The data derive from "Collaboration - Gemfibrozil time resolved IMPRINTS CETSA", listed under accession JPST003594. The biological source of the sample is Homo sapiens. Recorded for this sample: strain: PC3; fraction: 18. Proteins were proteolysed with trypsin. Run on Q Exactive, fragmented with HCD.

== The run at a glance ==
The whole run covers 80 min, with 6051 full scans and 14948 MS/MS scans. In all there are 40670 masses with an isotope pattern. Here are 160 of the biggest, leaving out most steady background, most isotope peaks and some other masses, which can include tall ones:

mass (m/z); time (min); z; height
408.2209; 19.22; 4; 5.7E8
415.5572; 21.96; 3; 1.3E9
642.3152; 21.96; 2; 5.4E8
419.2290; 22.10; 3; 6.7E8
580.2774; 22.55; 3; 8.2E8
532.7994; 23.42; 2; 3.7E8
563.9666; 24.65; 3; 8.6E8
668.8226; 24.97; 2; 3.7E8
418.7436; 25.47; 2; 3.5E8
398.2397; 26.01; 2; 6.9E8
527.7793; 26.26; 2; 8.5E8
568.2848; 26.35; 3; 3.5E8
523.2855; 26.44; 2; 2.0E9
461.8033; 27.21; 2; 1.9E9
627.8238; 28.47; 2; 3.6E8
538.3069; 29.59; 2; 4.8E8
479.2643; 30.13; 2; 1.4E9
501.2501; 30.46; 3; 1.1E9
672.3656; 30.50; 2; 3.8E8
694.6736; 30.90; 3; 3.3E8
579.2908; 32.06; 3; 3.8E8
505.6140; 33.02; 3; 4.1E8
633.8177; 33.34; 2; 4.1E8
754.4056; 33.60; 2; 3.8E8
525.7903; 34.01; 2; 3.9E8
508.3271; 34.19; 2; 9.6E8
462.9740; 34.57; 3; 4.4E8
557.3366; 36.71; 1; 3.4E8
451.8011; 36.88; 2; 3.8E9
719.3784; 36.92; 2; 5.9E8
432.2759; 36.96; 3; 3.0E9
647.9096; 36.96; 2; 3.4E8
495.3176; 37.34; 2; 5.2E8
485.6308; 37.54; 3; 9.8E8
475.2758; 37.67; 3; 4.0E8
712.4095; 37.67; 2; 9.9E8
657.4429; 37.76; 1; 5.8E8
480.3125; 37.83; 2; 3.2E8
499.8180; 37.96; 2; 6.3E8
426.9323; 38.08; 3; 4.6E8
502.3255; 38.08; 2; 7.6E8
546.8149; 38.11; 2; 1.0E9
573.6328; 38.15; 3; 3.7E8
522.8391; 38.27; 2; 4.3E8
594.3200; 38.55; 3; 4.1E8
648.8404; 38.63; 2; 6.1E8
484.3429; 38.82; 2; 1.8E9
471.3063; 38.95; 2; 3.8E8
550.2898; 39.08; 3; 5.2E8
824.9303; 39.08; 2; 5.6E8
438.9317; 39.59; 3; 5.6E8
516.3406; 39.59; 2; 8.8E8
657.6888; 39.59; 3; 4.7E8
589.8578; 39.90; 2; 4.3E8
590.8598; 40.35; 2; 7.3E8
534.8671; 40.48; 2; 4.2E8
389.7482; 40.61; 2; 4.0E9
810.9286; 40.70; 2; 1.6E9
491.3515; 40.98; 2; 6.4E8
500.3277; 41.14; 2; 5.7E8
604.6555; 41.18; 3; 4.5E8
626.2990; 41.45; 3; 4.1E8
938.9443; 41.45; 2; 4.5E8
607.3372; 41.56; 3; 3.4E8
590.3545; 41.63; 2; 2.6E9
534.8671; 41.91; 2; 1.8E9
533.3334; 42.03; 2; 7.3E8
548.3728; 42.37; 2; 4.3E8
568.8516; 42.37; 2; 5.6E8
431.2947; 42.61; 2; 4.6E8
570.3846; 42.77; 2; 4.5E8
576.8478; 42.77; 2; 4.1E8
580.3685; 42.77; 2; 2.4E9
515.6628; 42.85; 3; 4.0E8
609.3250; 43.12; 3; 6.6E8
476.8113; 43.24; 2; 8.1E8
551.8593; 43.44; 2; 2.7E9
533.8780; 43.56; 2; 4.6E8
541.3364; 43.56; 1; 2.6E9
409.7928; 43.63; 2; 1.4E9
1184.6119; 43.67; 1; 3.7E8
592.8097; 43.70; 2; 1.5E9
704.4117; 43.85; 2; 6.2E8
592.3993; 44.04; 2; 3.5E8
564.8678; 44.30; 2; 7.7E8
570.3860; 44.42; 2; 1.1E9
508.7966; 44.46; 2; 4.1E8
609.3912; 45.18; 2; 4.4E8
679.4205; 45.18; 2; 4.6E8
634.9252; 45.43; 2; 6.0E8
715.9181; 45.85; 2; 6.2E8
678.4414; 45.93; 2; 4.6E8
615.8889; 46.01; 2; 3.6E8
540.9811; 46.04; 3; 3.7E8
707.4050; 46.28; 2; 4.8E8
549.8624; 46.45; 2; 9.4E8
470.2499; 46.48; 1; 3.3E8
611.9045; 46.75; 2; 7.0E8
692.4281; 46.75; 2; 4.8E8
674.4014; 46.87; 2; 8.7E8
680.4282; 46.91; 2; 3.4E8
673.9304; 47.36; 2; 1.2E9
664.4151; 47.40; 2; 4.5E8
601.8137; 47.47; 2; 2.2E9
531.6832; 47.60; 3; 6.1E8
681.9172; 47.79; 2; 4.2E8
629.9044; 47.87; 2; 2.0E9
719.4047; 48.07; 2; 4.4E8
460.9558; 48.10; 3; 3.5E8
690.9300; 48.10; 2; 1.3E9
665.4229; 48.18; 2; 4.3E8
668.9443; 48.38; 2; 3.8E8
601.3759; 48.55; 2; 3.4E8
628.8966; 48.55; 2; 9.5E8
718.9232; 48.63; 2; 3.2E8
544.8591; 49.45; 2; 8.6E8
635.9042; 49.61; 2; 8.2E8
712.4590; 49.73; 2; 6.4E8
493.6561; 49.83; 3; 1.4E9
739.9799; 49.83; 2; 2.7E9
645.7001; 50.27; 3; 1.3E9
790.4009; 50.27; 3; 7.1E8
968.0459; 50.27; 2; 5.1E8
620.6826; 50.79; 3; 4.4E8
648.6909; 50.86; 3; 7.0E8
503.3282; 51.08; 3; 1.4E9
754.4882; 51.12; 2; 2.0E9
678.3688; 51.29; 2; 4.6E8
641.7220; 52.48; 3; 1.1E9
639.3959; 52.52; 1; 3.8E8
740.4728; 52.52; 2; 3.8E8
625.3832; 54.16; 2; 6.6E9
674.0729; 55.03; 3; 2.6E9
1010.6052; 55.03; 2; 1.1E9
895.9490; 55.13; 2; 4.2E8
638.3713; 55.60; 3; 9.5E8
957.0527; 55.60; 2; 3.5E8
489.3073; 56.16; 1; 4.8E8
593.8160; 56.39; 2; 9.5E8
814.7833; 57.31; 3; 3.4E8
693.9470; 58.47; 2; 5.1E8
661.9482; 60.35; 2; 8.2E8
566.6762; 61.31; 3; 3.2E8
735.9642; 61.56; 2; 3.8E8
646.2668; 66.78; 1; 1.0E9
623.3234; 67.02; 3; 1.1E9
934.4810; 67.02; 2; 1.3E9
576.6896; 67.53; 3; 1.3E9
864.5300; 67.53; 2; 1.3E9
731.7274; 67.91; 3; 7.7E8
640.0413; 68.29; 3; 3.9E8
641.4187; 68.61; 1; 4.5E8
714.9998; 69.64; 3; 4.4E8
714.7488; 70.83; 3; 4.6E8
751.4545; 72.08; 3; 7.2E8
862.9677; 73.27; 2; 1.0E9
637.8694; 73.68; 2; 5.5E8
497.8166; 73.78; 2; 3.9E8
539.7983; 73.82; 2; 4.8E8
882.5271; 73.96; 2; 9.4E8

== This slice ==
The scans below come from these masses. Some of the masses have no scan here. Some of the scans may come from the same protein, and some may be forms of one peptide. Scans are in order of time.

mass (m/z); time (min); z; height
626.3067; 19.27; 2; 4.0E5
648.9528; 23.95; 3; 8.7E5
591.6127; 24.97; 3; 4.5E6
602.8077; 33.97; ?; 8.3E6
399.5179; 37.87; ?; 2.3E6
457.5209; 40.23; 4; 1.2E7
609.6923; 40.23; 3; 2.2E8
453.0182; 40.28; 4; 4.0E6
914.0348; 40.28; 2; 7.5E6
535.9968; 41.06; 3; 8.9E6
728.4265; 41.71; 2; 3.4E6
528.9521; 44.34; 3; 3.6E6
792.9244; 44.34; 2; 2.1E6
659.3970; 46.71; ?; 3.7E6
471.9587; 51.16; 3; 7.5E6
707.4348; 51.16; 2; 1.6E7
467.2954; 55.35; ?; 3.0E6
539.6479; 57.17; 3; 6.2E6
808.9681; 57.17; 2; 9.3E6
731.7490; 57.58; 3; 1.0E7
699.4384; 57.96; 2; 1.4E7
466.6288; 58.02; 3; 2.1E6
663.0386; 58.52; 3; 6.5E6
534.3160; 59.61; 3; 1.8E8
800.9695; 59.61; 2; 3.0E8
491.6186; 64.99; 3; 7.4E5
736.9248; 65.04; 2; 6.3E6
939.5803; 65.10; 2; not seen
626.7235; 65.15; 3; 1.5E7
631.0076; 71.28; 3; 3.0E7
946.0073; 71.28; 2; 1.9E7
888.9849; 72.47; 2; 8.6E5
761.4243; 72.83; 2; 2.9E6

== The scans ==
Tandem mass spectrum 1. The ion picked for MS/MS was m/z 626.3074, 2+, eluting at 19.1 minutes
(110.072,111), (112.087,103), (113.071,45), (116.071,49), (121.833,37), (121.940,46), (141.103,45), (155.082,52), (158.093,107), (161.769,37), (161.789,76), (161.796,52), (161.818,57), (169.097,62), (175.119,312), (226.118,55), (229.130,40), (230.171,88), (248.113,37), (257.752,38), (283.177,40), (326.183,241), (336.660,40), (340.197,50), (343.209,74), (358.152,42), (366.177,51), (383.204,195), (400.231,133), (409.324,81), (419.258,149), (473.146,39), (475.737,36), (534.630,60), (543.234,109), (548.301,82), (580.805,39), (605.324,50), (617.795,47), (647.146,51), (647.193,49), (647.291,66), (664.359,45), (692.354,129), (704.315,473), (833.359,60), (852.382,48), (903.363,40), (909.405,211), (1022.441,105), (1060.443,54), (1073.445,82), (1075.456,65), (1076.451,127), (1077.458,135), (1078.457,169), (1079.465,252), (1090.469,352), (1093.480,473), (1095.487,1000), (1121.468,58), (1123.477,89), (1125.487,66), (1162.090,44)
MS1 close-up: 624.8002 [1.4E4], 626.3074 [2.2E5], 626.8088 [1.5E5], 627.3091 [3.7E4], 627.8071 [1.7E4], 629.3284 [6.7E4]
What each peak is:
imm R-NH3	112.087
y(1)-NH3	158.093
y(1)	175.119
internal GPA	226.118
y(2)-NH3	229.130
y(3)-NH3	326.183
y(3)	343.209
y(4)-NH3	383.204
y(4)	400.231
b(1)	419.258
y(5)-NH3	543.234
b(2)	548.301
b(3)	605.324
p-NH3++	617.795
y(6)	647.291
a(4)	664.359
b(4)	692.354
y(7)	704.315
y(8)	833.359
b(5)	852.382
b(6)	909.405
Proposed peptide: (tmtpro)-NEGSC(cam)GPAR
ID confidence: very strong, 99%
Lower-ranked matches: none
From: StAR-related lipid transfer protein 7, mitochondrial (STARD7, Q9NQZ5)

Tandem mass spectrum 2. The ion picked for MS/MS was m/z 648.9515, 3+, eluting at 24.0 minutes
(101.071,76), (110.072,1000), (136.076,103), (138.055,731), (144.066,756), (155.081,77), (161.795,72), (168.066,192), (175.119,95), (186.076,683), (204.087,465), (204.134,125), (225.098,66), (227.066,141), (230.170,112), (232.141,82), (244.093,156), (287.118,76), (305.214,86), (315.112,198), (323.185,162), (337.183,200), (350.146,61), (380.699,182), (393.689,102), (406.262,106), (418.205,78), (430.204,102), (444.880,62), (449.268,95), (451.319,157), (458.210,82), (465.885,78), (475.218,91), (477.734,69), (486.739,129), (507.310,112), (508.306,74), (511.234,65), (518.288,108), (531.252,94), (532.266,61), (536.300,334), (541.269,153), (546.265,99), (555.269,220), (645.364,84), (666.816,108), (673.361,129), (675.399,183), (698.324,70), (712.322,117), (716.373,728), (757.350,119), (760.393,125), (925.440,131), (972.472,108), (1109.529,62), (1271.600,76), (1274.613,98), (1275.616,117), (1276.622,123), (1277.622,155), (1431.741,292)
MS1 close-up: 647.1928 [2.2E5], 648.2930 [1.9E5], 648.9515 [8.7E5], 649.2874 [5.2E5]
What each peak is:
imm H	110.072
y(2)-H2O	244.093
intact tag	305.214
internal PGC(cam)	315.112
b(4)++	337.183
internal PDH	350.146
b(5)++	380.699
b(2)	449.268
b(7)-H2O++	477.734
b(7)++	486.739
a(3)	508.306
b(3)-H2O	518.288
b(3)	536.300
b(8)-H2O++	546.265
b(8)++	555.269
a(4)	645.364
b(4)	673.361
b(11)++	712.322
b(5)	760.393
b(7)	972.472
b(8)	1109.529
Proposed peptide: (tmtpro)-GSSHSPDHPGC(cam)LM(ox)EN
ID confidence: strong, 90%
Lower-ranked matches: none
From: Snurportin-1 (SNUPN, O95149)

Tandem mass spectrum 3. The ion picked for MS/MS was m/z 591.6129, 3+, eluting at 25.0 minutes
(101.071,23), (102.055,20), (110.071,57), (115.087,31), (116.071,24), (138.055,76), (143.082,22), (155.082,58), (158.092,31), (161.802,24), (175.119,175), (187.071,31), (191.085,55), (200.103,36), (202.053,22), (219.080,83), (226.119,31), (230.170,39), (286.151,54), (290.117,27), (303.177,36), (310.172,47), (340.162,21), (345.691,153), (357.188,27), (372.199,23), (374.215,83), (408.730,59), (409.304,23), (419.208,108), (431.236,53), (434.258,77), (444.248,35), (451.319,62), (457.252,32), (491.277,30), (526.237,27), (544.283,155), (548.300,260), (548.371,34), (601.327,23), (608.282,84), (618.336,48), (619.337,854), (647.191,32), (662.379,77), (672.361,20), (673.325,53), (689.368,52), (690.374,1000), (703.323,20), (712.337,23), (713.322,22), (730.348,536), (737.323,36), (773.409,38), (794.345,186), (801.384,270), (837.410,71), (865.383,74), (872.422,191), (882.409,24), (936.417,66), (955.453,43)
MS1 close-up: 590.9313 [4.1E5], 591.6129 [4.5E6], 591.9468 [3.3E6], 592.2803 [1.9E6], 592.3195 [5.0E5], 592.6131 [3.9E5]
What each peak is:
imm Q	101.071
imm E	102.055
internal AA-CO	115.087
internal AA	143.082
y(1)-NH3	158.092
y(1)	175.119
internal GE	187.071
internal AM(ox)-CO	191.085
internal AQ	200.103
internal AM(ox)	219.080
y(2)-NH3	286.151
internal AAM(ox)	290.117
y(2)	303.177
y(3)-NH3	357.188
y(3)	374.215
b(1)	434.258
y(4)-CH4SO	457.252
b(2)	491.277
y(5)-CH4SO	544.283
b(3)	548.300
b(4)-H2O	601.327
y(5)	608.282
b(4)	619.337
a(5)	662.379
b(5)-H2O	672.361
y(6)-CH4SO	673.325
b(5)	690.374
y(7)-CH4SO	730.348
y(6)	737.323
b(6)-CH4SO	773.409
y(7)	794.345
y(8)-CH4SO	801.384
b(6)	837.410
y(8)	865.383
y(9)-CH4SO	872.422
y(9)	936.417
Proposed peptide: (tmtpro)-EGGAAM(ox)AAGESM(ox)AQR
ID confidence: very strong, 99%
Lower-ranked matches: none
From: Oligoribonuclease, mitochondrial (REXO2, Q9Y3B8)

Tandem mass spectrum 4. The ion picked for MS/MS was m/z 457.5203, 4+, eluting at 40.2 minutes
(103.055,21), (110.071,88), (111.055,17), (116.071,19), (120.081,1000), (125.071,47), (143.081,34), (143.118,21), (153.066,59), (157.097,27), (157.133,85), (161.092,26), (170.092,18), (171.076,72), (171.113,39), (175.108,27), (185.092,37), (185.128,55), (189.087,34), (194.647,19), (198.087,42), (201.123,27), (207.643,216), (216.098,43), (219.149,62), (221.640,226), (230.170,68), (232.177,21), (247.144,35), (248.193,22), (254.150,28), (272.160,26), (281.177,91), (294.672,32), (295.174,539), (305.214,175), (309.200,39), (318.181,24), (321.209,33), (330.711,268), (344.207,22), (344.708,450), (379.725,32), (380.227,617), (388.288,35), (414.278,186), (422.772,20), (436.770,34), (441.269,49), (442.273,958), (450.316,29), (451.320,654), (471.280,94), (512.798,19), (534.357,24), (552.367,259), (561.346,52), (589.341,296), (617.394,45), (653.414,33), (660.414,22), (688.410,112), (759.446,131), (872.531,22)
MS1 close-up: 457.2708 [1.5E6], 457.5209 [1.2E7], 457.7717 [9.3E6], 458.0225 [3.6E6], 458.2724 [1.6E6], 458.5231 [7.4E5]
What each peak is:
imm H	110.071
imm F	120.081
internal VA-CO	143.118
internal AL-CO	157.133
internal ST-CO	161.092
internal ST-H2O	171.076
internal VA	171.113
internal AL	185.128
internal ST	189.087
internal TN-H2O	198.087
internal LS	201.123
internal TN	216.098
internal FV-CO	219.149
b(1)++	221.640
internal FV	247.144
internal ALS-H2O	254.150
internal ALS	272.160
b(2)++	295.174
intact tag	305.214
internal FVA	318.181
b(3)++	344.708
b(4)++	380.227
a(1)	414.278
b(5)++	436.770
b(1)	442.273
y(1)	451.320
b(6)-H2O++	471.280
y(2)-H2O	534.357
y(2)	552.367
a(2)	561.346
b(2)	589.341
y(3)	653.414
a(3)	660.414
b(3)	688.410
b(4)	759.446
b(5)	872.531
Proposed peptide: (tmtpro)-HFVALSTNTTK(tmtpro)
ID confidence: very strong, 99%
Lower-ranked matches: none
From: Glucose-6-phosphate isomerase (GPI, P06744)

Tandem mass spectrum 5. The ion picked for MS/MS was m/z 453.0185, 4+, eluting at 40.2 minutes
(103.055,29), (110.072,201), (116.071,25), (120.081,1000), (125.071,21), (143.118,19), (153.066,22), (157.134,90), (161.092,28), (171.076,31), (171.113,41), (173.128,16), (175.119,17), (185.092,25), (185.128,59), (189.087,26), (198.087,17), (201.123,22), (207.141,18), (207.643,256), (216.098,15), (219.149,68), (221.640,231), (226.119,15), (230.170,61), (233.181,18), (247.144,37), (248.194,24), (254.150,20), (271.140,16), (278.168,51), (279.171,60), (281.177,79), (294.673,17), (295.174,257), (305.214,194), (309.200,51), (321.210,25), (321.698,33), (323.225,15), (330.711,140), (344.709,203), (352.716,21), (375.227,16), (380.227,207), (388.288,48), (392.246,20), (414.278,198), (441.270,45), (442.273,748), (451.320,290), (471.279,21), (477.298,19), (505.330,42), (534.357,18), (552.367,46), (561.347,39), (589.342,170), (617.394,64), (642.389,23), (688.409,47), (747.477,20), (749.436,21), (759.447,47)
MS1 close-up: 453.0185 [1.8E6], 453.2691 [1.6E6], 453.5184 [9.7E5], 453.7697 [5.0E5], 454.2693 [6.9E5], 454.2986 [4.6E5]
Compared with scan 4, this peptide measures about 18.01 Da lighter. Shared peaks include that scan's b(2), b(2)++, b(3), b(3)++, b(4), b(4)++, y(1) and y(2).
What each peak is:
imm H	110.072
imm F	120.081
internal VA-CO	143.118
internal AL-CO	157.134
internal ST-CO	161.092
internal ST-H2O	171.076
internal VA	171.113
internal LS-CO	173.128
internal T(-h2o)T	185.092
internal AL	185.128
internal ST	189.087
internal NT(-h2o)	198.087
internal LS	201.123
internal TN	216.098
internal FV-CO	219.149
b(1)++	221.640
internal FV	247.144
b(2)++	295.174
intact tag	305.214
y(3)-H2O++	309.200
b(3)++	344.709
y(4)++	375.227
b(4)++	380.227
a(1)	414.278
b(1)	442.273
y(1)	451.320
b(6)-H2O++	471.279
y(2)-H2O	534.357
y(2)	552.367
a(2)	561.347
b(2)	589.342
y(3)-H2O	617.394
b(3)	688.409
b(4)	759.447
Proposed peptide: (tmtpro)-HFVALSTNT(-h2o)TK(tmtpro)
ID confidence: moderate, 70%
Lower-ranked matches: (tmtpro)-HFVALS(-h2o)TNTTK(tmtpro) [very weak, 10%]; (tmtpro)-HFVALSTNTT(-h2o)K(tmtpro) [very weak, 5%]; other [very weak, 15%]
From: Glucose-6-phosphate isomerase (GPI, P06744)

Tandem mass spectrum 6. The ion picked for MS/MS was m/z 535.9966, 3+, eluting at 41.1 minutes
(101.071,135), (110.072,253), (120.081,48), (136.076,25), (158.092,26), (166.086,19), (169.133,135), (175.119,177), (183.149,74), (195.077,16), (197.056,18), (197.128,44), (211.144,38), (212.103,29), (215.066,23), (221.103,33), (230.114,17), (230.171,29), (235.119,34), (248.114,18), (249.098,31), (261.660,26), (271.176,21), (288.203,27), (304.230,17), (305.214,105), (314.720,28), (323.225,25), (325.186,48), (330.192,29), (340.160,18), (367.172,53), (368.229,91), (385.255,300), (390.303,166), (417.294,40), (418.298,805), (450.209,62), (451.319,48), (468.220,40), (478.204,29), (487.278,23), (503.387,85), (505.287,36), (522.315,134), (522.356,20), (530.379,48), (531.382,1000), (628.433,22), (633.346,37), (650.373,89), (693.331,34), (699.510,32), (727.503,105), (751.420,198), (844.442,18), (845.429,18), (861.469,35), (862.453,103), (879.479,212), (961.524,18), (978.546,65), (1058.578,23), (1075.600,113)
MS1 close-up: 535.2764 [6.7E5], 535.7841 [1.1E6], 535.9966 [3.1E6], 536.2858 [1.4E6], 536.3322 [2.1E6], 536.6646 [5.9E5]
What each peak is:
imm Q	101.071
imm H	110.072
y(1)-NH3	158.092
internal PV-CO	169.133
y(1)	175.119
internal IP-CO	183.149
internal PV	197.128
internal IP	211.144
internal QT-H2O	212.103
internal QT	230.114
internal HP	235.119
y(4)++	261.660
y(2)-NH3	271.176
y(2)	288.203
intact tag	305.214
internal PVQ	325.186
internal TQH	367.172
y(3)-NH3	368.229
y(3)	385.255
a(1)	390.303
b(1)	418.298
a(2)	503.387
y(4)-NH3	505.287
y(4)	522.315
b(2)	531.382
b(3)	628.433
y(5)-NH3	633.346
y(5)	650.373
a(4)	699.510
b(4)	727.503
y(6)	751.420
y(7)-H2O	861.469
y(7)-NH3	862.453
y(7)	879.479
y(8)-NH3	961.524
y(8)	978.546
y(9)-NH3	1058.578
y(9)	1075.600
Proposed peptide: (tmtpro)-LIPVQTQHPIR
ID confidence: very strong, 99%
Lower-ranked matches: none
From: Glucose-6-phosphate isomerase (GPI, P06744)

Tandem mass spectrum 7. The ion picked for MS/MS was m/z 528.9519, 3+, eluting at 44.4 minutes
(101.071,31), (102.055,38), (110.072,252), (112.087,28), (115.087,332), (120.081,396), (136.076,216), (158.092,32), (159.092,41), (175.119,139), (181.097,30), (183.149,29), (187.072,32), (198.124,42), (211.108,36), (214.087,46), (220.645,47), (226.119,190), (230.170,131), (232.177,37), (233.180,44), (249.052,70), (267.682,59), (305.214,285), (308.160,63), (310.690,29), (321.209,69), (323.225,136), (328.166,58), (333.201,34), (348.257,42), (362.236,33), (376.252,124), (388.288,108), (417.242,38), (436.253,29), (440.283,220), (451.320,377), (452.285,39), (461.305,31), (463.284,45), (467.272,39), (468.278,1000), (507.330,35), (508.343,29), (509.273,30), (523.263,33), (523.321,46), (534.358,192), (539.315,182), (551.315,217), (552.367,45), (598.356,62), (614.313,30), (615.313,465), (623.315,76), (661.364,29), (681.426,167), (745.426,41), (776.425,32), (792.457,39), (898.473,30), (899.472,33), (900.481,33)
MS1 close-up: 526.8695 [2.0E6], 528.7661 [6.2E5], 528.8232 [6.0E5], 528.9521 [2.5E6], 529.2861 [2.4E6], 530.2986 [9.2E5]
What each peak is:
imm Q	101.071
imm F	120.081
imm Y	136.076
intact tag	305.214
a(1)	440.283
y(1)	451.320
b(1)	468.278
y(2)-CH4SO	534.358
b(2)-CH4SO	551.315
y(2)	598.356
b(2)	615.313
y(3)-CH4SO	681.426
y(3)	745.426
b(4)-CH4SO	776.425
Proposed peptide: (tmtpro)-YM(ox)PQFM(ox)K(tmtpro)
ID confidence: very strong, 98%
Lower-ranked matches: none
From: Oligoribonuclease, mitochondrial (REXO2, Q9Y3B8)

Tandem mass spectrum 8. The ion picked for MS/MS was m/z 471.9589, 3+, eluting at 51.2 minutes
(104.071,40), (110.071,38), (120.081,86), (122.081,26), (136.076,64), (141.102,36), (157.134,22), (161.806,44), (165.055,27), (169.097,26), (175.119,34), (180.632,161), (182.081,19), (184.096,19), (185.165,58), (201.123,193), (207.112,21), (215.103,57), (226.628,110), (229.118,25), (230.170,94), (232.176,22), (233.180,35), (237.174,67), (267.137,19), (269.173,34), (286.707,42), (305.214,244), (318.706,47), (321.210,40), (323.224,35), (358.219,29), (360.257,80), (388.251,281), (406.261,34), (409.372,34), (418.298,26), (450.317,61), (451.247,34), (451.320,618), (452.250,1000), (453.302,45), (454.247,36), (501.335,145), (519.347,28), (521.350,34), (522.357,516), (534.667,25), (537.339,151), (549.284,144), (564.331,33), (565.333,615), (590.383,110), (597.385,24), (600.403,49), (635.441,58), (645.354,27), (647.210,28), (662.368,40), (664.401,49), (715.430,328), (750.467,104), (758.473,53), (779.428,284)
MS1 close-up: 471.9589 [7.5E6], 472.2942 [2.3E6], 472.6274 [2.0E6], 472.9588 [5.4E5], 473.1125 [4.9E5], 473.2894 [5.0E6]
What each peak is:
internal DL-CO	201.123
internal VD	215.103
internal DL	229.118
intact tag	305.214
y(1)	451.320
b(1)	452.250
b(2)-CH4SO	501.335
y(2)	522.357
a(2)	537.339
b(2)	565.333
b(3)-CH4SO	600.403
y(3)	635.441
b(3)	664.401
b(4)-CH4SO	715.430
y(4)	750.467
b(4)	779.428
Proposed peptide: (tmtpro)-M(ox)LVDLAK(tmtpro)
ID confidence: very strong, 99%
Lower-ranked matches: none
From: Glucose-6-phosphate isomerase (GPI, P06744)

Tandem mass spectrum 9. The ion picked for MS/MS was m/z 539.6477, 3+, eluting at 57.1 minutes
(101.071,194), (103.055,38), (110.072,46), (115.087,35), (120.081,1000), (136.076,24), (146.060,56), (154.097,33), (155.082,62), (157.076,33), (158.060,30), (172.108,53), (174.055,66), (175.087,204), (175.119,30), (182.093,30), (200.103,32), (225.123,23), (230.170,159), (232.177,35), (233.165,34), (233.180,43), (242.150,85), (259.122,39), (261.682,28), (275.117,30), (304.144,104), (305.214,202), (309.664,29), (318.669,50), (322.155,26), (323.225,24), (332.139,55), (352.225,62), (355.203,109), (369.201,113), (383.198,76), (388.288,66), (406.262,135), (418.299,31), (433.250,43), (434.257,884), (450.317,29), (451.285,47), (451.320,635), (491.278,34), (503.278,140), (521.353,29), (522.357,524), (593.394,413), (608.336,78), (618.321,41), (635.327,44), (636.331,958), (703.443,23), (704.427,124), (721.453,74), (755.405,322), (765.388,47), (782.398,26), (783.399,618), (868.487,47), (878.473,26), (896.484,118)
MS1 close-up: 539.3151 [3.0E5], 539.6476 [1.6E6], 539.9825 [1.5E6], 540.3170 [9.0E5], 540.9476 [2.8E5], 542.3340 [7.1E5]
What each peak is:
imm Q	101.071
imm F	120.081
internal QA-CO	172.108
internal QA	200.103
internal LQ	242.150
y(2)++	261.682
intact tag	305.214
a(1)	406.262
b(1)	434.257
y(1)	451.320
y(2)	522.357
y(3)	593.394
a(2)	608.336
b(2)-H2O	618.321
b(2)	636.331
y(4)-H2O	703.443
y(4)-NH3	704.427
y(4)	721.453
a(3)	755.405
b(3)-H2O	765.388
b(3)	783.399
a(4)	868.487
b(4)-H2O	878.473
b(4)	896.484
Proposed peptide: (tmtpro)-EW(ox)FLQAAK(tmtpro)
ID confidence: strong, 90%
Lower-ranked matches: none
From: Glucose-6-phosphate isomerase (GPI, P06744)

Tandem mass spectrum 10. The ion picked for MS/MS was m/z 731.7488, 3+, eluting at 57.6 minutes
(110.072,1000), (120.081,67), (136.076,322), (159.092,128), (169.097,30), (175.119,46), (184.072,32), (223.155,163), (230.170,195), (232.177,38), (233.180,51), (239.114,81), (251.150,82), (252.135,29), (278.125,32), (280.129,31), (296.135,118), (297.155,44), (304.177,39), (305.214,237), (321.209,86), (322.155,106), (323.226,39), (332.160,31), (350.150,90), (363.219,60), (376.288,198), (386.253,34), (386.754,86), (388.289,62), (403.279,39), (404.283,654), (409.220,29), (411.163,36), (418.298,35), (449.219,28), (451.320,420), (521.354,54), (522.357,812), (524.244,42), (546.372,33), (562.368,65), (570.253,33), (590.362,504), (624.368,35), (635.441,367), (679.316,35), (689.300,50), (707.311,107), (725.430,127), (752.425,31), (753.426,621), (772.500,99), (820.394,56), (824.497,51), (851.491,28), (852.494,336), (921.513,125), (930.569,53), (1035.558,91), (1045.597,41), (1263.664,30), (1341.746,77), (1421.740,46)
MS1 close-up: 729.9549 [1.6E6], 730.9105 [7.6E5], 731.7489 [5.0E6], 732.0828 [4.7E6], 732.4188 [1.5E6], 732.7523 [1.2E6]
What each peak is:
imm H	110.072
imm Y	136.076
imm W	159.092
internal VS(-h2o)	169.097
internal S(-h2o)N	184.072
internal HI-CO	223.155
internal TH	239.114
internal HI	251.150
internal GTH-H2O	278.125
internal GTH	296.135
internal S(-h2o)NI	297.155
intact tag	305.214
internal WY-CO	322.155
internal YVS(-h2o)	332.160
internal WY	350.150
a(1)	376.288
y(4)++	386.754
b(1)	404.283
internal GTHI	409.220
internal DGTH	411.163
internal WYV	449.219
y(1)	451.320
y(2)	522.357
a(2)	562.368
b(2)	590.362
y(3)	635.441
a(3)	725.430
b(3)	753.426
y(4)	772.500
a(4)	824.497
b(4)	852.494
b(5)	921.513
y(6)	930.569
b(6)	1035.558
y(7)	1045.597
b(8)	1263.664
y(10)	1341.746
b(10)	1421.740
Proposed peptide: (tmtpro)-VWYVS(-h2o)NIDGTHIAK(tmtpro)
ID confidence: strong, 90%
Lower-ranked matches: none
From: Glucose-6-phosphate isomerase (GPI, P06744)

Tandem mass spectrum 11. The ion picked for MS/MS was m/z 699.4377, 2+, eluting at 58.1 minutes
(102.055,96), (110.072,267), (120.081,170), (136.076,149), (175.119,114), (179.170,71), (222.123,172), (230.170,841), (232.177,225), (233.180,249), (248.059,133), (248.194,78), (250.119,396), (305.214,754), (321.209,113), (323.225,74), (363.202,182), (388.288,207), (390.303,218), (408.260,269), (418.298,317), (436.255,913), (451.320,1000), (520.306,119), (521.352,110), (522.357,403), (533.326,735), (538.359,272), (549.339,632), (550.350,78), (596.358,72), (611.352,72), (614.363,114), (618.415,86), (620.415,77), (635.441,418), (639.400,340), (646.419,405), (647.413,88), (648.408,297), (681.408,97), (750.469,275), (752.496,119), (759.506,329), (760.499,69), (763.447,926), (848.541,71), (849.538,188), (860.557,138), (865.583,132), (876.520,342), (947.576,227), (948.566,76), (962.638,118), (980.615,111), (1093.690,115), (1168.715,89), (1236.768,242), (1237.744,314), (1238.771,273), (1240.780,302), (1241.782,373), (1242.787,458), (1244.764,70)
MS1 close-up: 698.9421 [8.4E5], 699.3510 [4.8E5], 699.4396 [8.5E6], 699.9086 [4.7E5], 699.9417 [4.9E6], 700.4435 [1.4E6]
Against scan 8, the neutral mass is about 15.99 Da lighter. Recurring here: that scan's y(1), y(2), y(3) and y(4). Moved by the same mass: that scan's b(1) to 436.255, b(2) to 549.339, b(3) to 648.408.
What each peak is:
intact tag	305.214
a(1)	408.260
b(1)	436.255
y(1)	451.320
y(2)	522.357
b(2)	549.339
y(3)-NH3	618.415
a(3)	620.415
y(3)	635.441
b(3)	648.408
y(4)	750.469
y(5)	849.538
b(5)	876.520
Proposed peptide: (tmtpro)-MLVDLAK(tmtpro)
ID confidence: very strong, 99%
Lower-ranked matches: none
From: Glucose-6-phosphate isomerase (GPI, P06744)

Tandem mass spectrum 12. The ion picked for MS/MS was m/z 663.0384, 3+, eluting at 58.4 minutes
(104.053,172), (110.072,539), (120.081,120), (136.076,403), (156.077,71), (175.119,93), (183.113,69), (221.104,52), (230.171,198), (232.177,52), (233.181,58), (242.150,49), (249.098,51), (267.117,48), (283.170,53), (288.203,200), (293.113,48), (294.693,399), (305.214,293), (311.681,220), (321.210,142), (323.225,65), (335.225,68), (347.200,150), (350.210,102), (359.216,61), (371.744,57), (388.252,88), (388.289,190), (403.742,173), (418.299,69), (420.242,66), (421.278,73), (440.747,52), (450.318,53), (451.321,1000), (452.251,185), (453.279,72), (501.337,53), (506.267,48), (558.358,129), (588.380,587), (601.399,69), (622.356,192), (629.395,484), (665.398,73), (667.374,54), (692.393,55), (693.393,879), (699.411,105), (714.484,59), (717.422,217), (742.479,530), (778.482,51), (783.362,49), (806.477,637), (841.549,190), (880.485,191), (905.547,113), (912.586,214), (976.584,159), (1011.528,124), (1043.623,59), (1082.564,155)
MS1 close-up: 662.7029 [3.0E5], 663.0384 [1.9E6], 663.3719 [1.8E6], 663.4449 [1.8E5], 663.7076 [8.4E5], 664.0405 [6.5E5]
What each peak is:
imm M	104.053
imm H	110.072
imm Y	136.076
internal LGA	242.150
internal YE	293.113
y(2)++	294.693
intact tag	305.214
y(3)-H2O++	350.210
y(3)++	359.216
y(4)++	440.747
y(1)	451.321
b(1)	452.251
b(2)-CH4SO	501.337
y(5)++	506.267
b(3)-CH4SO	558.358
y(2)	588.380
b(3)	622.356
b(4)-CH4SO	629.395
a(4)	665.398
b(4)	693.393
y(3)-H2O	699.411
y(3)	717.422
b(5)-CH4SO	742.479
a(5)	778.482
b(5)	806.477
b(6)-CH4SO	841.549
y(4)	880.485
b(6)	905.547
b(7)-CH4SO	912.586
b(7)	976.584
y(5)	1011.528
b(8)-CH4SO	1043.623
y(6)	1082.564
Proposed peptide: (tmtpro)-M(ox)LGALVAMYEHK(tmtpro)
ID confidence: very strong, 99%
Lower-ranked matches: none
From: Glucose-6-phosphate isomerase (GPI, P06744)

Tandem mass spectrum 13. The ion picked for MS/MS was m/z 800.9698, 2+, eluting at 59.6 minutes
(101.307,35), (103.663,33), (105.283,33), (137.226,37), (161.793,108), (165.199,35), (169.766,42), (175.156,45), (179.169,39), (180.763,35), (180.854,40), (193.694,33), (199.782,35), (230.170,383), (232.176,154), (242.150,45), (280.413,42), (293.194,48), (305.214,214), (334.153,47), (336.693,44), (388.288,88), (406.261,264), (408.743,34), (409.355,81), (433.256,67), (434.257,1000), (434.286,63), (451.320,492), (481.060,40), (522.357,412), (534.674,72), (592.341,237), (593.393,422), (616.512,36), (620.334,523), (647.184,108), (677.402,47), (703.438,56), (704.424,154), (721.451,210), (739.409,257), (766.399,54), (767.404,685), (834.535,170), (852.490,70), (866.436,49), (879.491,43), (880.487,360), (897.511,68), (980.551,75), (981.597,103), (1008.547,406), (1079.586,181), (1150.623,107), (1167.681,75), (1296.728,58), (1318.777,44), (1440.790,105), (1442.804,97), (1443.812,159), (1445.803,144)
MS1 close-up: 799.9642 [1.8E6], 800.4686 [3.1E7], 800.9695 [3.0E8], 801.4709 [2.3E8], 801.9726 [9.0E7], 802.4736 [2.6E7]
Relative to scan 9, the neutral mass is about 16.00 Da lighter. Recurring here: that scan's b(1), y(1), y(2), y(3) and y(4). Shifted by that mass: scan 9's b(2) to 620.334, b(3) to 767.404, b(4) to 880.487.
What each peak is:
internal LQ	242.150
intact tag	305.214
internal WF	334.153
a(1)	406.261
b(1)	434.257
y(1)	451.320
y(2)	522.357
a(2)	592.341
y(3)	593.393
b(2)	620.334
y(4)-H2O	703.438
y(4)-NH3	704.424
y(4)	721.451
a(3)	739.409
b(3)	767.404
y(5)	834.535
a(4)	852.490
b(4)	880.487
a(5)	980.551
y(6)	981.597
b(5)	1008.547
b(6)	1079.586
b(7)	1150.623
y(7)	1167.681
Proposed peptide: (tmtpro)-EWFLQAAK(tmtpro)
ID confidence: very strong, 99%
Lower-ranked matches: none
From: Glucose-6-phosphate isomerase (GPI, P06744)

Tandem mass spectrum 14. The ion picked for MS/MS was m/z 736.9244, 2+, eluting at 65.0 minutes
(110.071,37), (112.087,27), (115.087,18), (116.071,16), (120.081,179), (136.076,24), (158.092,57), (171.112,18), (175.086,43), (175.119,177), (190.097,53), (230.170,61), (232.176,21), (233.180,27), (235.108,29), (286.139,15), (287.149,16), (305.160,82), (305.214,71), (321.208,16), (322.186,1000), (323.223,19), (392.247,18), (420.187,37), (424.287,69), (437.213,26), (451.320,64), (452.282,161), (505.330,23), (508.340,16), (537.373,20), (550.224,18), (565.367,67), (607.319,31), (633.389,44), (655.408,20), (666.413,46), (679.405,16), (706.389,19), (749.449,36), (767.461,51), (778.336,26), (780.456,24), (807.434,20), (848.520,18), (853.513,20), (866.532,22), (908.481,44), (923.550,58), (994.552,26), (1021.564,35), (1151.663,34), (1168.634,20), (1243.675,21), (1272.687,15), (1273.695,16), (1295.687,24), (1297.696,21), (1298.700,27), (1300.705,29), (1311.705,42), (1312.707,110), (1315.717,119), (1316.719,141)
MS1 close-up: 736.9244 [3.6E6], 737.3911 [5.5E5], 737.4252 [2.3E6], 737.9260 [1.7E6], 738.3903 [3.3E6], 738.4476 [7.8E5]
What each peak is:
imm R-NH3	112.087
imm F	120.081
y(1)-NH3	158.092
internal GI	171.112
y(1)	175.119
internal GID	286.139
y(2)-NH3	305.160
intact tag	305.214
y(2)	322.186
y(3)-NH3	420.187
a(1)	424.287
y(3)	437.213
b(1)	452.282
a(2)	537.373
b(2)	565.367
y(5)	607.319
b(3)	666.413
y(6)	706.389
b(4)-H2O	749.449
b(4)	767.461
y(7)	807.434
b(5)-H2O	848.520
b(5)	866.532
y(8)	908.481
b(6)	923.550
y(9)	1021.564
b(8)	1151.663
Proposed peptide: (tmtpro)-FITTVGIDFR
ID confidence: very strong, 99%
Lower-ranked matches: none
From: Ras-related protein Rab-27B (RAB27B, O00194) (or a close relative)

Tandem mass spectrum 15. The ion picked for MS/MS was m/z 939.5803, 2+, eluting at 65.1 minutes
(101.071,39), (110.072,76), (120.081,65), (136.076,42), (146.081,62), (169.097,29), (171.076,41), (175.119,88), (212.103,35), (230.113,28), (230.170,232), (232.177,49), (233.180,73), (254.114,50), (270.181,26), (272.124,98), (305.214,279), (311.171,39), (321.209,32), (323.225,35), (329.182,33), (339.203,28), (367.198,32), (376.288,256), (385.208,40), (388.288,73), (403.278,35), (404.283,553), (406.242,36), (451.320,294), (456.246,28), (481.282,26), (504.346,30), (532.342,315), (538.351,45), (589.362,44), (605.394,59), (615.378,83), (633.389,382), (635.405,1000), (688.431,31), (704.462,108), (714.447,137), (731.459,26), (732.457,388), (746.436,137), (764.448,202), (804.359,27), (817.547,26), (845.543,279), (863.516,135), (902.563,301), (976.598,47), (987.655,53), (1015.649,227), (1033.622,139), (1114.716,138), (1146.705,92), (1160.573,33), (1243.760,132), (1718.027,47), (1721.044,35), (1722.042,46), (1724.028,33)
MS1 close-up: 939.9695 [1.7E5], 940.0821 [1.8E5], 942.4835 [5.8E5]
What each peak is:
imm Q	101.071
internal QT-H2O	212.103
internal QT	230.113
internal VLG	270.181
intact tag	305.214
internal QTV-H2O	311.171
internal QTV	329.182
a(1)	376.288
b(1)	404.283
y(1)	451.320
a(2)	504.346
b(2)	532.342
y(2)	538.351
a(3)	605.394
b(3)-H2O	615.378
b(3)	633.389
y(3)	635.405
a(4)	704.462
b(4)-H2O	714.447
b(4)	732.457
y(4)-H2O	746.436
y(4)	764.448
a(5)	817.547
b(5)	845.543
y(5)	863.516
b(6)	902.563
y(6)	976.598
a(7)	987.655
b(7)	1015.649
y(7)	1033.622
b(8)	1114.716
y(8)	1146.705
b(9)	1243.760
Proposed peptide: (tmtpro)-VQTVLGLVEPSK(tmtpro)
ID confidence: very strong, 99%
Lower-ranked matches: none
From: N-acetyltaurine hydrolase (PTER, Q96BW5)

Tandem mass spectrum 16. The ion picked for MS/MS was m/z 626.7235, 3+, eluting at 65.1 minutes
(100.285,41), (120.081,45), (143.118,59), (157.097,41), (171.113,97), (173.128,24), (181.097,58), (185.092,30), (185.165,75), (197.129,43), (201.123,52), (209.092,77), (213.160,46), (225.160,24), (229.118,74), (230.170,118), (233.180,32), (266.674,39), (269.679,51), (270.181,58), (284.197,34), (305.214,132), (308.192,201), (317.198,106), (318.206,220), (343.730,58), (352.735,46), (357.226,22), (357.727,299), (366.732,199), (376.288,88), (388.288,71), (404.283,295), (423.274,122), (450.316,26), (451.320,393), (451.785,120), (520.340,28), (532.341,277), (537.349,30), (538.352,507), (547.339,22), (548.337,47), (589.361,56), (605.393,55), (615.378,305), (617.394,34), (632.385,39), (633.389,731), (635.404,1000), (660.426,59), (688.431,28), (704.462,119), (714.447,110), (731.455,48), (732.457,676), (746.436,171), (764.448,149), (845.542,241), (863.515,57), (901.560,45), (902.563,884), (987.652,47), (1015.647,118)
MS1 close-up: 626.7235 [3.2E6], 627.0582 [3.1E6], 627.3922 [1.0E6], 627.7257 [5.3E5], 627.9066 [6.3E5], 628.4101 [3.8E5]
Same neutral mass as scan 15, in a different charge state and at about the same time. The peaks in common include that scan's b(5), b(6), b(7), y(1), y(2), y(3), y(4) and y(5).
What each peak is:
internal LG-CO	143.118
internal PS-CO	157.097
internal LG	171.113
internal TV-CO	173.128
internal PS	185.092
internal VL-CO	185.165
internal TV	201.123
internal VL	213.160
internal VE	229.118
y(2)++	269.679
internal VLG	270.181
internal LGL	284.197
intact tag	305.214
y(3)++	318.206
a(1)	376.288
b(1)	404.283
y(1)	451.320
y(2)-H2O	520.340
b(2)	532.341
y(2)	538.352
a(3)	605.393
b(3)-H2O	615.378
y(3)-H2O	617.394
b(3)	633.389
y(3)	635.404
a(4)	704.462
b(4)-H2O	714.447
b(4)	732.457
y(4)-H2O	746.436
y(4)	764.448
b(5)	845.542
y(5)	863.515
b(6)	902.563
a(7)	987.652
b(7)	1015.647
Proposed peptide: (tmtpro)-VQTVLGLVEPSK(tmtpro)
ID confidence: very strong, 99%
Lower-ranked matches: none
From: N-acetyltaurine hydrolase (PTER, Q96BW5)

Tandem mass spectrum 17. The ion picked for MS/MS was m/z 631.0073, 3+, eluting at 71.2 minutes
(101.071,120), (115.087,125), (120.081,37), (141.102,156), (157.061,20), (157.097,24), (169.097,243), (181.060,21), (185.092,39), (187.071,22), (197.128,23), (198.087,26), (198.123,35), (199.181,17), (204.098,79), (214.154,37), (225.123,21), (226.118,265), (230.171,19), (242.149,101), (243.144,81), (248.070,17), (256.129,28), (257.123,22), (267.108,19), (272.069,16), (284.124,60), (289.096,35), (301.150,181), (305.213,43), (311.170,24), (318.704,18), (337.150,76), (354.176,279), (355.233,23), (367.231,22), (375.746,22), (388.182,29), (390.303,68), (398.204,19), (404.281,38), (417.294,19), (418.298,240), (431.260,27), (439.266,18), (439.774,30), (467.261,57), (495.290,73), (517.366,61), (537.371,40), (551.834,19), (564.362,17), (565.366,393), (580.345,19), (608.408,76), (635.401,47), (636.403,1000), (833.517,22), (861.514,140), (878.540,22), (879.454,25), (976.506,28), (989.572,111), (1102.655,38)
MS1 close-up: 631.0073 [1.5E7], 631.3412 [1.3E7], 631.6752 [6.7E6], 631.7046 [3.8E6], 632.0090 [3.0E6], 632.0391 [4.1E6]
What each peak is:
imm Q	101.071
imm F	120.081
internal AP-CO	141.102
internal SP-CO	157.097
internal AP	169.097
internal SP	185.092
y(2)-NH3	187.071
internal PQ-CO	198.123
y(2)	204.098
internal QI-CO	214.154
internal PQ	226.118
internal QI	242.149
internal C(cam)S	248.070
internal SPA	256.129
internal QQ	257.123
y(3)-NH3	284.124
internal QC(cam)	289.096
y(3)	301.150
intact tag	305.213
internal PQQ	354.176
internal QIL	355.233
y(4)	388.182
a(1)	390.303
b(1)	418.298
internal PQQI	467.261
a(2)	537.371
b(2)	565.366
internal PQQIL	580.345
a(3)	608.408
b(3)	636.403
a(5)	833.517
b(5)	861.514
b(6)	989.572
b(7)	1102.655
Proposed peptide: (tmtpro)-LFAPQQILQC(cam)SPAN
ID confidence: very strong, 99%
Lower-ranked matches: none
From: Thymidine kinase, cytosolic (TK1, P04183)

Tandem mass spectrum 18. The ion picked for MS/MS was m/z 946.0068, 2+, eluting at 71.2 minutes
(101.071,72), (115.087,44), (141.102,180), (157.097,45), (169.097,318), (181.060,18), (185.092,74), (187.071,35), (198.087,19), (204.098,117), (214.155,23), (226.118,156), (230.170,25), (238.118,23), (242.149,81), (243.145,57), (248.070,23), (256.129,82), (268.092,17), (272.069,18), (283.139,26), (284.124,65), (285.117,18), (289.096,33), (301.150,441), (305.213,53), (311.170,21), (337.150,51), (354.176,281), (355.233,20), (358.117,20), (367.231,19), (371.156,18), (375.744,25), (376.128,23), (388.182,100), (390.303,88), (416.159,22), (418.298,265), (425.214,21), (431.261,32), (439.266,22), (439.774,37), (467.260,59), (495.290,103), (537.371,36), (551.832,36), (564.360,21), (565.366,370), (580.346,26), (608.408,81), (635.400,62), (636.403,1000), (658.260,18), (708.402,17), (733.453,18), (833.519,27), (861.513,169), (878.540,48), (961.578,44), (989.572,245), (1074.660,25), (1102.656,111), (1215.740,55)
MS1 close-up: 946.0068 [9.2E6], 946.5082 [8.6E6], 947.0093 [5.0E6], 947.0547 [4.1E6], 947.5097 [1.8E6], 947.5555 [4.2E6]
Same neutral mass as scan 17, at another charge and at about the same time. The peaks in common include scan 17's b(2), b(3), b(5), b(6), b(7), y(2), y(3) and y(4).
What each peak is:
imm Q	101.071
internal AP-CO	141.102
internal SP-CO	157.097
internal AP	169.097
internal SP	185.092
y(2)-NH3	187.071
y(2)	204.098
internal QI-CO	214.155
internal PQ	226.118
internal SPA-H2O	238.118
internal QI	242.149
internal C(cam)S	248.070
internal SPA	256.129
y(3)-H2O	283.139
y(3)-NH3	284.124
internal QC(cam)	289.096
y(3)	301.150
intact tag	305.213
internal PQQ	354.176
internal QIL	355.233
internal QC(cam)S-H2O	358.117
y(4)-NH3	371.156
internal QC(cam)S	376.128
y(4)	388.182
a(1)	390.303
internal C(cam)SPA	416.159
b(1)	418.298
internal APQQ	425.214
internal PQQI	467.260
a(2)	537.371
b(2)	565.366
internal PQQIL	580.346
a(3)	608.408
b(3)	636.403
y(6)-H2O	658.260
internal PQQILQ	708.402
b(4)	733.453
a(5)	833.519
b(5)	861.513
a(6)	961.578
b(6)	989.572
a(7)	1074.660
b(7)	1102.656
b(8)	1215.740
Proposed peptide: (tmtpro)-LFAPQQILQC(cam)SPAN
ID confidence: very strong, 99%
Lower-ranked matches: none
From: Thymidine kinase, cytosolic (TK1, P04183)

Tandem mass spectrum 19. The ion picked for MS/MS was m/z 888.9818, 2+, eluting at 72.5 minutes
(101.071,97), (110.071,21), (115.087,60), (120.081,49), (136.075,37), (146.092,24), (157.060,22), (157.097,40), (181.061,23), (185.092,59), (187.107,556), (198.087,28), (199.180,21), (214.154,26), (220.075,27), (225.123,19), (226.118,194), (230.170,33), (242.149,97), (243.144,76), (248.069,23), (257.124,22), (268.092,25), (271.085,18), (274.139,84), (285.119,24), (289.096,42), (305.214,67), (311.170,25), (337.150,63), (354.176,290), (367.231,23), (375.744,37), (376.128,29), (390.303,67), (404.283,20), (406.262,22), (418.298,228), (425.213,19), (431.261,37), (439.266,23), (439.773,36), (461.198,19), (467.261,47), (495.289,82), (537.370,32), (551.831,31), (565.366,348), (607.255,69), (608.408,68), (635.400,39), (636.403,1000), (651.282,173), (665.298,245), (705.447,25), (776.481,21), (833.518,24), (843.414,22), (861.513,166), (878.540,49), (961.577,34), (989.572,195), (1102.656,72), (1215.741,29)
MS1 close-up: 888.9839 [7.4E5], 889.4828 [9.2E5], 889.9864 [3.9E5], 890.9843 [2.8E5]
Against scan 18, this peptide measures about 114.05 Da lighter. Shared peaks include that scan's b(1), b(2), b(3), b(5), b(6), b(7) and b(8). Moved by the same mass: scan 18's y(4) to 274.139 (y(3) here).
What each peak is:
imm Q	101.071
imm F	120.081
internal SP-CO	157.097
internal SP	185.092
y(2)	187.107
internal QI-CO	214.154
internal C(cam)S-CO	220.075
internal PQ	226.118
internal QI	242.149
internal C(cam)S	248.069
internal QQ	257.124
y(3)	274.139
internal QC(cam)	289.096
intact tag	305.214
internal PQQ	354.176
internal QC(cam)S	376.128
a(1)	390.303
b(1)	418.298
internal APQQ	425.213
internal PQQI	467.261
a(2)	537.370
b(2)	565.366
a(3)	608.408
b(3)	636.403
a(5)	833.518
b(5)	861.513
a(6)	961.577
b(6)	989.572
b(7)	1102.656
b(8)	1215.741
Proposed peptide: (tmtpro)-LFAPQQILQC(cam)SPA
ID confidence: very strong, 99%
Lower-ranked matches: none
From: Thymidine kinase, cytosolic (TK1, P04183)

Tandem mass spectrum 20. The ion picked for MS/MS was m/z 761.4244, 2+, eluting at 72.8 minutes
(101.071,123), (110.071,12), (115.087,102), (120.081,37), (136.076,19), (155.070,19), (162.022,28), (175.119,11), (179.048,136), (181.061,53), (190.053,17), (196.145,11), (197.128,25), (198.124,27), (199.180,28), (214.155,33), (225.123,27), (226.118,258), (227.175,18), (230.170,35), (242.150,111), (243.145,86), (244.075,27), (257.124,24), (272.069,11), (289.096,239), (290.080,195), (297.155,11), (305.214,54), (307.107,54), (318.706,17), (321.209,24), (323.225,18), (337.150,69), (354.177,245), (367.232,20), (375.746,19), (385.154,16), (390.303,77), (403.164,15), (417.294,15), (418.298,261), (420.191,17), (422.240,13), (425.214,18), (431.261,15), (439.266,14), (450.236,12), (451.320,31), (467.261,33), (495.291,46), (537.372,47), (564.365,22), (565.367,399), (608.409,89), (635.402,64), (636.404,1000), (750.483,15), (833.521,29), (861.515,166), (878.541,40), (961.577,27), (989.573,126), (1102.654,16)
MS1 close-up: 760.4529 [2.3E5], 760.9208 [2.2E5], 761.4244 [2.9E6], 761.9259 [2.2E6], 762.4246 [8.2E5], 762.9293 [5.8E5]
Compared with scan 19, this peptide measures about 255.11 Da lighter. Shared peaks include that scan's b(1), b(2), b(3), b(5), b(6) and b(7).
What each peak is:
imm Q	101.071
imm F	120.081
y(1)	179.048
internal PQ-CO	198.124
internal IL-CO	199.180
internal QI-CO	214.155
internal PQ	226.118
internal IL	227.175
internal QI	242.150
internal QQ	257.124
y(2)-H2O	289.096
y(2)-NH3	290.080
internal APQ	297.155
intact tag	305.214
y(2)	307.107
internal PQQ	354.177
a(1)	390.303
y(3)-NH3	403.164
b(1)	418.298
y(3)	420.191
internal APQQ	425.214
internal PQQI	467.261
a(2)	537.372
b(2)	565.367
a(3)	608.409
b(3)	636.404
a(5)	833.521
b(5)	861.515
a(6)	961.577
b(6)	989.573
b(7)	1102.654
Proposed peptide: (tmtpro)-LFAPQQILQC(cam)
ID confidence: very strong, 99%
Lower-ranked matches: none
From: Thymidine kinase, cytosolic (TK1, P04183)

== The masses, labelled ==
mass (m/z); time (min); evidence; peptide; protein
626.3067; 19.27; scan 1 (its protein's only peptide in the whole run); (tmtpro)-NEGSC(cam)GPAR; STARD7 (rests on one peptide)
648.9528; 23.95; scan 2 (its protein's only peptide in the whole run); (tmtpro)-GSSHSPDHPGC(cam)LM(ox)EN; SNUPN (rests on one peptide)
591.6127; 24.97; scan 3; (tmtpro)-EGGAAM(ox)AAGESM(ox)AQR; REXO2
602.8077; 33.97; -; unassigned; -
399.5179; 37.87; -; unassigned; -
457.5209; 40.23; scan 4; (tmtpro)-HFVALSTNTTK(tmtpro); GPI
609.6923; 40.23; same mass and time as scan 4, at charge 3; (tmtpro)-HFVALSTNTTK(tmtpro); GPI
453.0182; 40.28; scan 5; (tmtpro)-HFVALSTNT(-h2o)TK(tmtpro) (site uncertain); GPI
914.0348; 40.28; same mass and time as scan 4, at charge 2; (tmtpro)-HFVALSTNTTK(tmtpro); GPI
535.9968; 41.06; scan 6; (tmtpro)-LIPVQTQHPIR; GPI
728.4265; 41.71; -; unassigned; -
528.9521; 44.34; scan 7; (tmtpro)-YM(ox)PQFM(ox)K(tmtpro); REXO2
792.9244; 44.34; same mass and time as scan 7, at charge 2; (tmtpro)-YM(ox)PQFM(ox)K(tmtpro); REXO2
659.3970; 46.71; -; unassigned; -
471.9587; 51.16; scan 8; (tmtpro)-M(ox)LVDLAK(tmtpro); GPI
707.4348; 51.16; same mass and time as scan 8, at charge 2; (tmtpro)-M(ox)LVDLAK(tmtpro); GPI
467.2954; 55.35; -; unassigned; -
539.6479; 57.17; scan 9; (tmtpro)-EW(ox)FLQAAK(tmtpro); GPI
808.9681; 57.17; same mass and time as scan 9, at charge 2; (tmtpro)-EW(ox)FLQAAK(tmtpro); GPI
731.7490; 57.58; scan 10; (tmtpro)-VWYVS(-h2o)NIDGTHIAK(tmtpro); GPI
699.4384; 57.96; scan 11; (tmtpro)-MLVDLAK(tmtpro); GPI
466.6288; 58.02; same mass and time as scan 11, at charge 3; (tmtpro)-MLVDLAK(tmtpro); GPI
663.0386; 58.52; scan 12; (tmtpro)-M(ox)LGALVAMYEHK(tmtpro); GPI
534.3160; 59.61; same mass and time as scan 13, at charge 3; (tmtpro)-EWFLQAAK(tmtpro); GPI
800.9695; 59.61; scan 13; (tmtpro)-EWFLQAAK(tmtpro); GPI
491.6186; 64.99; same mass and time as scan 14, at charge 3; (tmtpro)-FITTVGIDFR; RAB27B (or a close relative)
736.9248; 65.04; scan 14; (tmtpro)-FITTVGIDFR; RAB27B (or a close relative)
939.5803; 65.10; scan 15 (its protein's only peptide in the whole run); (tmtpro)-VQTVLGLVEPSK(tmtpro); PTER (rests on one peptide)
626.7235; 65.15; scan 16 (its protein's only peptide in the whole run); (tmtpro)-VQTVLGLVEPSK(tmtpro); PTER (rests on one peptide)
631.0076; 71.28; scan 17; (tmtpro)-LFAPQQILQC(cam)SPAN; TK1
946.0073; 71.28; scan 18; (tmtpro)-LFAPQQILQC(cam)SPAN; TK1
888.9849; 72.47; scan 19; (tmtpro)-LFAPQQILQC(cam)SPA; TK1
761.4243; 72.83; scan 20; (tmtpro)-LFAPQQILQC(cam); TK1

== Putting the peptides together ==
- Scans 3 and 7: 2 peptides of Oligoribonuclease, mitochondrial (REXO2, Q9Y3B8). These scans cover residues 28-42 and 154-160 of its 237 residues.
- Scans 4, 5, 6, 8, 9, 10, 11, 12 and 13: 6 peptides of Glucose-6-phosphate isomerase (GPI, P06744). These scans cover residues 67-73, 181-194, 227-234, 242-252, 407-417 and 486-497 of its 558 residues.
- Scans 17, 18, 19 and 20: 3 peptides of Thymidine kinase, cytosolic (TK1, P04183). These scans cover residues 221-234 of its 234 residues.